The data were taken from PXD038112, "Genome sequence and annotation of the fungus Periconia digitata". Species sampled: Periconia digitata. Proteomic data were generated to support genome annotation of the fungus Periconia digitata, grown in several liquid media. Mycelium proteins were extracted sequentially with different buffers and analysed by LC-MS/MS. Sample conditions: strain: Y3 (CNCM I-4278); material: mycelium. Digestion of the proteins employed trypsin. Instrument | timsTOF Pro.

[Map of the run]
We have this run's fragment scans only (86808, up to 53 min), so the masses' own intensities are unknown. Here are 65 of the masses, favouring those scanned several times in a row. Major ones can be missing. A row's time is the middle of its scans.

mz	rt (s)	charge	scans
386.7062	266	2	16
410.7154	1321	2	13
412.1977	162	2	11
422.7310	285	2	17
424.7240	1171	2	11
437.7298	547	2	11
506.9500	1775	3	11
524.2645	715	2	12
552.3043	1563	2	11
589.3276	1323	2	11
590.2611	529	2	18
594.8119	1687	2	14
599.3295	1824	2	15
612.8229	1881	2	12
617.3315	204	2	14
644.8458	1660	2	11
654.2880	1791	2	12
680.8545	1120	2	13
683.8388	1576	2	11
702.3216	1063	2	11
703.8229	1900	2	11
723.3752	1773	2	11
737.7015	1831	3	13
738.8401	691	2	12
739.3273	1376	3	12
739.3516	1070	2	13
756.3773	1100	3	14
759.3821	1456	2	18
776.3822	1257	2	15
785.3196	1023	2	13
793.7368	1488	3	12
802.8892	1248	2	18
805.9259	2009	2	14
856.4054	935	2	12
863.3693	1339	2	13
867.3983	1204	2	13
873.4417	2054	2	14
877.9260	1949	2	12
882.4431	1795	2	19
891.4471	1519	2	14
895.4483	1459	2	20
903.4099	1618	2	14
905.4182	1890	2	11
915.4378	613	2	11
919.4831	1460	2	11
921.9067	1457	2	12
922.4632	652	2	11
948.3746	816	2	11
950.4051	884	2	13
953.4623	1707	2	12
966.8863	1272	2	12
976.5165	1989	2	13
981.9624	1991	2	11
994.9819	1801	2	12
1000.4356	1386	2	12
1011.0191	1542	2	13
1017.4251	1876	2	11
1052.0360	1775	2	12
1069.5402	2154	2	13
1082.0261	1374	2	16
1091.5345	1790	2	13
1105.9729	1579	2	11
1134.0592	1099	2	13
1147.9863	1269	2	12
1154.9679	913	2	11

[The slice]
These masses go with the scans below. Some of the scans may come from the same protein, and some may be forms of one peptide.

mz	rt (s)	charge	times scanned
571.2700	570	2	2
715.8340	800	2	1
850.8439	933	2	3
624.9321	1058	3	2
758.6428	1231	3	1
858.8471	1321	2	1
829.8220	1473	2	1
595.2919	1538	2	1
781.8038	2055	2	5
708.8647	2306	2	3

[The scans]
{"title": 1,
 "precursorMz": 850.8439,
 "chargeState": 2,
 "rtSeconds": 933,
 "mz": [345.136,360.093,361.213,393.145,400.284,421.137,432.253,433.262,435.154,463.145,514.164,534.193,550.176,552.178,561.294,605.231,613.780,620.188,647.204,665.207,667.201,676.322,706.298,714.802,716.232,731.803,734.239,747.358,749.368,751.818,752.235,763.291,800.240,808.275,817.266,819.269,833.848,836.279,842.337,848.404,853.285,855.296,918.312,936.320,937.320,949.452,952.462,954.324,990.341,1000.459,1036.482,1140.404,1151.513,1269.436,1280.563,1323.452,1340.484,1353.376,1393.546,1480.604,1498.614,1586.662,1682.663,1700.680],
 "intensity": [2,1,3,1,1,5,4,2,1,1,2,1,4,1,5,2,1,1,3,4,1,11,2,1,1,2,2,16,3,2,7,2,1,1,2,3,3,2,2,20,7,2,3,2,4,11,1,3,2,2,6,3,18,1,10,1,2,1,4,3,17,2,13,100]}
Peak labels: 361.213 [y3 +SVR]; 432.253 [y4 +A]; 561.294 [y5 +E]; 676.322 [y6 +D]; 747.358 [y7 +A]; 848.404 [y8 +T]; 949.452 [y9 +T]; 1036.482 [y10 +S]; 1151.513 [y11 +D]; 1280.563 [y12 +E]; 706.298 [y13²⁺ +M]; 1498.614 [y14 +S]; 421.137 [b4]; 550.176 [b5 +E]; 665.207 [b6 +D]; 752.235 [b7 +S]; 853.285 [b8 +T]; 954.324 [b9 +T]; 1140.404 [b11 +AD]; 1269.436 [b12 +E]; 1340.484 [b13 +A]; 1480.604 [y14-H2O]; 647.204 [b6-H2O]; 936.320 [b9-H2O]; 842.337 [precursor-NH3²⁺]; 1700.680 [precursor]; 435.154 [SSME internal]; 463.145 [SMED internal]
Ranking:
1. DSSMEDSTTADEASVR (99%)

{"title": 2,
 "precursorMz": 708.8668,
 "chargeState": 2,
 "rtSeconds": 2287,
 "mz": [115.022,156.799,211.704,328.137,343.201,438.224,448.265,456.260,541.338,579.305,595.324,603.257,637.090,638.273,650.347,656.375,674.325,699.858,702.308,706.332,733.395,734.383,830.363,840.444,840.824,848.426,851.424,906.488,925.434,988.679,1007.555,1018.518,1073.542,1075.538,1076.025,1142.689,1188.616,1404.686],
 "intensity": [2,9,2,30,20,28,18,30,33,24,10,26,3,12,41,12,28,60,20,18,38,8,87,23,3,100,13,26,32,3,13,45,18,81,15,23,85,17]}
Peak labels: 448.265 [y4]; 733.395 [y7 +GVE]; 848.426 [y8 +D]; 1018.518 [y10 +GL]; 1075.538 [y11 +G]; 1188.616 [y12 +L]; 840.444 [b9]; 699.858 [precursor-H2O²⁺]
Ranking:
1. DLLGGLDGVEMAVK (99%)

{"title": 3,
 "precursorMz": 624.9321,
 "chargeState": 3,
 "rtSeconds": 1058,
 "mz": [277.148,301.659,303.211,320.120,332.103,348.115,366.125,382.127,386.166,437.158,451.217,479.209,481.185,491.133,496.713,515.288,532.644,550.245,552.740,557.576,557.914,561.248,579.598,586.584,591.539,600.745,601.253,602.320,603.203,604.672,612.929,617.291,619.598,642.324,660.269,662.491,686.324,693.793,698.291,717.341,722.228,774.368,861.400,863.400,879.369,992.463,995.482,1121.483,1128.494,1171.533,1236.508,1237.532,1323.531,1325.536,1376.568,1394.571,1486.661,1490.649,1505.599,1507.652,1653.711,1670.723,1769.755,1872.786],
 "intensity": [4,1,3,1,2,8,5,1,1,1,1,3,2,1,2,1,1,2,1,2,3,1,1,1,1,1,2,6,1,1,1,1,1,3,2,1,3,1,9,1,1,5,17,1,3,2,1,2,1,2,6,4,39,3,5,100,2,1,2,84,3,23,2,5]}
Peak labels: 303.211 [y2 +KR]; 515.288 [y4 +PD]; 602.320 [y5 +S]; 301.659 [y5²⁺]; 717.341 [y6 +D]; 774.368 [y7 +G]; 861.400 [y8 +S]; 496.713 [y9²⁺ +M]; 1121.483 [y10 +E]; 561.248 [y10²⁺]; 1236.508 [y11 +D]; 1323.531 [y12 +S]; 1394.571 [y13 +A]; 1507.652 [y14 +L]; 1670.723 [y15 +Y]; 557.576 [y15³⁺]; 879.369 [y16²⁺ +S]; 586.584 [y16³⁺]; 366.125 [b3 +DSY]; 479.209 [b4 +L]; 550.245 [b5 +A]; 552.740 [y10-NH3²⁺]; 1376.568 [y13-H2O]; 1490.649 [y14-NH3]; 1653.711 [y15-NH3]; 348.115 [b3-H2O]; 451.217 [a4]; 332.103 [SDE internal]; 557.914 [y15³⁺ M+1]
Ranking:
1. DSYLASDEMSGDSPDKR (99%)

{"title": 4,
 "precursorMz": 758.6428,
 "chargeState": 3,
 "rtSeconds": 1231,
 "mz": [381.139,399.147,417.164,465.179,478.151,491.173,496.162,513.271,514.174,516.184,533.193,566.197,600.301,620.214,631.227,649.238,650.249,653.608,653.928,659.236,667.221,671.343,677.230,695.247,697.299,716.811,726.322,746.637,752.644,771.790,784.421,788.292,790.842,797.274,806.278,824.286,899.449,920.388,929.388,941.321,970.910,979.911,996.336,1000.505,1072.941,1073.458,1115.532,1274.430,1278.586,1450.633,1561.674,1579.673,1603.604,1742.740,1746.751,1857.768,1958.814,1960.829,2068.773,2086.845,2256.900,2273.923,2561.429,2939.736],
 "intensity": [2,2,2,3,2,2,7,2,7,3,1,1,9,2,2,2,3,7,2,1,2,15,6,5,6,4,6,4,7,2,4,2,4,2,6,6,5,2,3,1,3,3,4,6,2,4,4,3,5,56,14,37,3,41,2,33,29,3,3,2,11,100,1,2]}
Peak labels: 513.271 [y5]; 600.301 [y6 +S]; 671.343 [y7 +A]; 784.421 [y8 +I]; 899.449 [y9 +D]; 1000.505 [y10 +T]; 1115.532 [y11 +D]; 1278.586 [y12 +Y]; 1450.633 [y14 +GD]; 1579.673 [y15 +E]; 1742.740 [y16 +Y]; 1857.768 [y17 +D]; 929.388 [y17²⁺]; 1958.814 [y18 +T]; 979.911 [y18²⁺]; 653.608 [y18³⁺]; 1072.941 [y20²⁺ +GE]; 417.164 [b4]; 695.247 [b6 +DY]; 824.286 [b7 +E]; 996.336 [b9 +GD]; 1274.430 [b11 +YD]; 716.811 [y14-H2O²⁺]; 1561.674 [y15-H2O]; 920.388 [y17-H2O²⁺]; 970.910 [y18-H2O²⁺]; 399.147 [b4-H2O]; 514.174 [b5-H2O]; 677.230 [b6-H2O]; 806.278 [b7-H2O]; 752.644 [precursor-H2O³⁺]; 2273.923 [precursor]
Ranking:
1. EGETDYEGDYDTDIASGATHK (99%)

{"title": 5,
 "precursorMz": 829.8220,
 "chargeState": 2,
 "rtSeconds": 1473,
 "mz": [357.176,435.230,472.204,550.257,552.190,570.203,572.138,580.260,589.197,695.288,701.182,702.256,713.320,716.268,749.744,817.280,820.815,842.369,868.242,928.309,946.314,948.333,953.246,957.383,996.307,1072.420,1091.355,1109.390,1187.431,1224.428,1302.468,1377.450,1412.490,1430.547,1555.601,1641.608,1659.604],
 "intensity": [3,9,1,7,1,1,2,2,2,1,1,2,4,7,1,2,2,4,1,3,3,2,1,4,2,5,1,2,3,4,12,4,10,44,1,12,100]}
Peak labels: 435.230 [y3 +PYR]; 550.257 [y4 +D]; 713.320 [y5 +Y]; 842.369 [y6 +E]; 957.383 [y7 +D]; 1072.420 [y8 +D]; 1187.431 [y9 +D]; 1302.468 [y10 +D]; 1430.547 [y11 +Q]; 357.176 [b3 +DIQ]; 472.204 [b4 +D]; 702.256 [b6 +DD]; 817.280 [b7 +D]; 946.314 [b8 +E]; 1109.390 [b9 +Y]; 1224.428 [b10 +D]; 570.203 [b5-NH3]; 928.309 [b8-H2O]; 820.815 [precursor-H2O²⁺]
Ranking:
1. DIQDDDDEYDPYR (99%)

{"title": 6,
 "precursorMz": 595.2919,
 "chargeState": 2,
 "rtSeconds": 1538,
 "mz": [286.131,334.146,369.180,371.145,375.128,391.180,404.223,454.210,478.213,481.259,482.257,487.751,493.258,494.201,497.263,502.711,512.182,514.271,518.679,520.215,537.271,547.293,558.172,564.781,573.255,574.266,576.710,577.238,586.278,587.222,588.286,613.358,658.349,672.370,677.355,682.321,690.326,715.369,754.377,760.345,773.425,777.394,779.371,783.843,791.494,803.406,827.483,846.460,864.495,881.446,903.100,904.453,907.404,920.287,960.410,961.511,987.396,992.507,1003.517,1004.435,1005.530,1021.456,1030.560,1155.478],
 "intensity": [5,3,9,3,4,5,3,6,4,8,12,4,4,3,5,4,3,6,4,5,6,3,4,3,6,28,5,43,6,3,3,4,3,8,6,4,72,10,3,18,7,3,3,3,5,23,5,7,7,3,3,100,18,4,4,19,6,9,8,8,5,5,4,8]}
Peak labels: 391.180 [y3 +DEK]; 520.215 [y4 +E]; 577.238 [y5 +G]; 690.326 [y6 +L]; 803.406 [y7 +I]; 904.453 [y8 +T]; 1003.517 [y9 +V]; 613.358 [b6]; 493.258 [y9-H2O²⁺]; 369.180 [b4-H2O]; 482.257 [b5-H2O]; 586.278 [precursor-H2O²⁺]
Ranking:
1. DAVTILGEDEK (99%)

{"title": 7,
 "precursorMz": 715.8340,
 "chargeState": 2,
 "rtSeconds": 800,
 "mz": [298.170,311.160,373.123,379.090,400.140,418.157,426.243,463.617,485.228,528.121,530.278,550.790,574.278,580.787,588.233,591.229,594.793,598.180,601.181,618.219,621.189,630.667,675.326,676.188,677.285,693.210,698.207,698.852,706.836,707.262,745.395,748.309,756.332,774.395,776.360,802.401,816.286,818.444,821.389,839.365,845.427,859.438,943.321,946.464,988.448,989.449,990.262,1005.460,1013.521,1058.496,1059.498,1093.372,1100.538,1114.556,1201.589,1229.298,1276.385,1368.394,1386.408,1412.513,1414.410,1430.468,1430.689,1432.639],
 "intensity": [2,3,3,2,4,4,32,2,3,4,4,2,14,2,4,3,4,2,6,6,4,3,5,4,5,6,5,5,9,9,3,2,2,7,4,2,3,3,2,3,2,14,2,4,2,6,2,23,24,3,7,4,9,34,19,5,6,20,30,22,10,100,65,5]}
Peak labels: 574.278 [y6]; 675.326 [y7 +T]; 774.395 [y8 +V]; 845.427 [y9 +A]; 1013.521 [y11 +PA]; 1100.538 [y12 +S]; 550.790 [y12²⁺]; 418.157 [b5]; 400.140 [b5-H2O]; 706.836 [precursor-H2O²⁺]
Ranking:
1. DGSASPAAVTPGTDGK (85%)

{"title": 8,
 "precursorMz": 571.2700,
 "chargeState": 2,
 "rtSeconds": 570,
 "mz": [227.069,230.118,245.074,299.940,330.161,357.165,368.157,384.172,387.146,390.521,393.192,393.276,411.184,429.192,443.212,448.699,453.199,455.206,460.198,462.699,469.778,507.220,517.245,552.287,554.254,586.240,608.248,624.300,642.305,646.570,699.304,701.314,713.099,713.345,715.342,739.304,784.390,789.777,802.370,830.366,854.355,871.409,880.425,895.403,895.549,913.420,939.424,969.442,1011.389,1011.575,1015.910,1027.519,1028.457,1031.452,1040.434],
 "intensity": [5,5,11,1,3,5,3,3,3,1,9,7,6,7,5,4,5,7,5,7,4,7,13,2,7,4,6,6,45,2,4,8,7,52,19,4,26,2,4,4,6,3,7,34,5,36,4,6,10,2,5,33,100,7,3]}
Peak labels: 443.212 [y3 +MHR]; 642.305 [y5 +QA]; 713.345 [y6 +A]; 784.390 [y7 +A]; 913.420 [y8 +E]; 1028.457 [y9 +D]; 429.192 [b4]; 830.366 [b8]; 895.403 [y8-H2O]; 448.699 [y8-NH3²⁺]; 411.184 [b4-H2O]; 330.161 [a3]; 802.370 [a8]; 245.074 [DE internal]; 387.146 [DEAA internal]
Ranking:
1. IDEAAQAMHR (99%)

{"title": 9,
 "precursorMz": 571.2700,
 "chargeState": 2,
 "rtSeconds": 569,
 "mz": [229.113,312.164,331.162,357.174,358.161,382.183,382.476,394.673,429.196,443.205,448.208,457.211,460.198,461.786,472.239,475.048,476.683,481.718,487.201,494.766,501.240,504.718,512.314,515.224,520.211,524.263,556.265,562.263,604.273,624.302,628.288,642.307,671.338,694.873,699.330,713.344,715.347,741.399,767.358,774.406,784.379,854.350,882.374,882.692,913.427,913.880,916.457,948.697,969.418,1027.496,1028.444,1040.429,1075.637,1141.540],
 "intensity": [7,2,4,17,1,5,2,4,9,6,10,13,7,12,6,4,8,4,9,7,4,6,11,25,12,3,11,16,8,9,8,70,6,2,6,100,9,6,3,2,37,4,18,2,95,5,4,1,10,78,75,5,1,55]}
The same precursor as scan 8 and at about the same time. Recurring here: that scan's b4, y5, y6, y7, y8 and y9.
Peak labels: 642.307 [y5]; 713.344 [y6 +A]; 357.174 [y6²⁺]; 784.379 [y7 +A]; 913.427 [y8 +E]; 457.211 [y8²⁺]; 1028.444 [y9 +D]; 229.113 [b2 +ID]; 358.161 [b3 +E]; 429.196 [b4 +A]; 628.288 [b6 +AQ]; 699.330 [b7 +A]; 767.358 [y7-NH3]; 448.208 [y8-H2O²⁺]; 562.263 [precursor-H2O²⁺]
Ranking:
1. IDEAAQAMHR (99%)

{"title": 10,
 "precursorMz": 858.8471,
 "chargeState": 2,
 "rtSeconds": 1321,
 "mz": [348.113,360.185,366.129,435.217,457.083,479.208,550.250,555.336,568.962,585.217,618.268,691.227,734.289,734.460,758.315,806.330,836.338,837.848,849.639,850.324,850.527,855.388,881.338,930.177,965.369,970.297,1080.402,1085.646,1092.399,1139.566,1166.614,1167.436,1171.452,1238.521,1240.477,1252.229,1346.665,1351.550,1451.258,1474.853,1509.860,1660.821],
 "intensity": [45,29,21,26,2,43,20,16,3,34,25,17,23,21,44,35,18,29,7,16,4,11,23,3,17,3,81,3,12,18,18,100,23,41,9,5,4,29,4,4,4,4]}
Relative to scan 3, the neutral mass is about 156.09 Da lighter. The peaks in common include scan 3's b3, b4 and b5. Moved by the same mass: scan 3's y7 to 618.268 (y6 here), y10 to 965.369 (y9 here), y11 to 1080.402 (y10 here), y12 to 1167.436 (y11 here), y14 to 1351.550 (y13 here).
Peak labels: 618.268 [y6]; 836.338 [y8 +MS]; 965.369 [y9 +E]; 1080.402 [y10 +D]; 1167.436 [y11 +S]; 1351.550 [y13 +LA]; 366.129 [b3 +DSY]; 479.208 [b4 +L]; 550.250 [b5 +A]; 881.338 [b8 +SDE]; 348.113 [b3-H2O]; 734.289 [b7-H2O]; 850.324 [precursor-NH3²⁺]; 435.217 [SYLA internal]
Ranking:
1. DSYLASDEMSGDSPDK (90%)

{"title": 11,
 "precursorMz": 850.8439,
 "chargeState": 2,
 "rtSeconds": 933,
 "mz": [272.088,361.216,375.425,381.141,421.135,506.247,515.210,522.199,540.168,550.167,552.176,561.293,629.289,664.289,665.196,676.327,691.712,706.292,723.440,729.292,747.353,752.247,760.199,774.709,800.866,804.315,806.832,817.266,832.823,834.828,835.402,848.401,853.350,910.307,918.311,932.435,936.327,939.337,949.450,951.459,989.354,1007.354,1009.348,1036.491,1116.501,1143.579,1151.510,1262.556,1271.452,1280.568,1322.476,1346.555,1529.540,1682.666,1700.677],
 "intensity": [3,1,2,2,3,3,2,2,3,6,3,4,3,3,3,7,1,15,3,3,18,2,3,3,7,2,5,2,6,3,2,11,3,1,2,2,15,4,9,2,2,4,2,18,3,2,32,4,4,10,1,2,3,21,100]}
The same precursor as scan 1 and at about the same time. Recurring here: scan 1's y6, y7, y8, y9, y10, y11, y12 and y13²⁺.
Peak labels: 361.216 [y3 +SVR]; 561.293 [y5 +EA]; 676.327 [y6 +D]; 747.353 [y7 +A]; 848.401 [y8 +T]; 949.450 [y9 +T]; 1036.491 [y10 +S]; 1151.510 [y11 +D]; 1280.568 [y12 +E]; 706.292 [y13²⁺ +M]; 421.135 [b4]; 550.167 [b5 +E]; 665.196 [b6 +D]; 752.247 [b7 +S]; 932.435 [y9-NH3]; 1262.556 [y12-H2O]; 272.088 [b3-H2O]; 936.327 [b9-H2O]; 1007.354 [b10-H2O]; 1322.476 [b13-H2O]; 1700.677 [precursor]
Ranking:
1. DSSMEDSTTADEASVR (99%)

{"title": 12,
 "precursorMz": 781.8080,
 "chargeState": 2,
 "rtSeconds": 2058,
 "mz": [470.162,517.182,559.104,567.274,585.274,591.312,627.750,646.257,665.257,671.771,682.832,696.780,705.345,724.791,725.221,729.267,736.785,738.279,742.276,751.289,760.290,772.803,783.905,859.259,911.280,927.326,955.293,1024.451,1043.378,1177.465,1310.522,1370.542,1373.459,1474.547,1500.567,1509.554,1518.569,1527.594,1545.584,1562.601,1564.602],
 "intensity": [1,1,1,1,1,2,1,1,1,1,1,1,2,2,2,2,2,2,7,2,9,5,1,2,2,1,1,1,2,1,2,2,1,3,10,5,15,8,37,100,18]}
Peak labels: no ion series assigned
Ranking: unidentified

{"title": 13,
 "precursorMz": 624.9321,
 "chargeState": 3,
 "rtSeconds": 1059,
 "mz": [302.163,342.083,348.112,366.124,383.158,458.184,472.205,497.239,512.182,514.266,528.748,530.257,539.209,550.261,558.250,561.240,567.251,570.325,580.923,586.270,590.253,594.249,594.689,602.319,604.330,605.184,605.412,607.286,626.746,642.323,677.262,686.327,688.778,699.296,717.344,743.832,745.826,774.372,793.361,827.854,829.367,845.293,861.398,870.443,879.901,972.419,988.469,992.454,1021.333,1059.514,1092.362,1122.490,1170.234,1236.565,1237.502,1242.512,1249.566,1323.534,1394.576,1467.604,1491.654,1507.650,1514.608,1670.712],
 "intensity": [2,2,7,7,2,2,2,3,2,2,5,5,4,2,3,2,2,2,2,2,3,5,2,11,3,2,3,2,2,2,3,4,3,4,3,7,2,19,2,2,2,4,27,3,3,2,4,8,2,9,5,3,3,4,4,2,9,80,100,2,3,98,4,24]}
Same precursor as scan 3 and at about the same time. Recurring here: that scan's y6, y7, y8, y10²⁺, y12, y13, y14 and y15.
Peak labels: 602.319 [y5]; 717.344 [y6 +D]; 774.372 [y7 +G]; 861.398 [y8 +S]; 992.454 [y9 +M]; 561.240 [y10²⁺ +E]; 1323.534 [y12 +SD]; 1394.576 [y13 +A]; 1507.650 [y14 +L]; 1670.712 [y15 +Y]; 366.124 [b3 +DSY]; 688.778 [y13-H2O²⁺]; 745.826 [y14-NH3²⁺]; 348.112 [b3-H2O]
Ranking:
1. DSYLASDEMSGDSPDKR (99%)

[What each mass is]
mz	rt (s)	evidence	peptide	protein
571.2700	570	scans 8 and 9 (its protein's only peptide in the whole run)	IDEAAQAMHR	Tho complex subunit 7 (A0A9W4XKJ8) (rests on one peptide)
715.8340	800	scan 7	DGSASPAAVTPGTDGK	Cardiolipin synthetase (A0A9W4XLX1)
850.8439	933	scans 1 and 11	DSSMEDSTTADEASVR	SH3 domain-containing protein (A0A9W4XMK3)
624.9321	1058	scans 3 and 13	DSYLASDEMSGDSPDKR	SH3 domain-containing protein (A0A9W4XMK3)
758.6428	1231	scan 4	EGETDYEGDYDTDIASGATHK	SH3 domain-containing protein (A0A9W4XMK3)
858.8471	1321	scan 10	DSYLASDEMSGDSPDK	SH3 domain-containing protein (A0A9W4XMK3)
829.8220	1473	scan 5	DIQDDDDEYDPYR	SH3 domain-containing protein (A0A9W4XMK3)
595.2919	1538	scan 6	DAVTILGEDEK	Cardiolipin synthetase (A0A9W4XLX1)
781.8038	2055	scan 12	no label	-
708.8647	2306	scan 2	DLLGGLDGVEMAVK	Cardiolipin synthetase (A0A9W4XLX1)

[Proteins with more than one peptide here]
- Scans 1, 3, 4, 5, 10, 11 and 13: 5 peptides of SH3 domain-containing protein (PDIGIT_LOCUS10601, A0A9W4XMK3). These scans cover residues 831-847, 892-912, 921-936 and 987-999 of its 1388 residues.
- Scans 2, 6 and 7: 3 peptides of Cardiolipin synthetase (PDIGIT_LOCUS6388, A0A9W4XLX1). These scans cover residues 81-96, 291-304 and 326-336 of its 383 residues.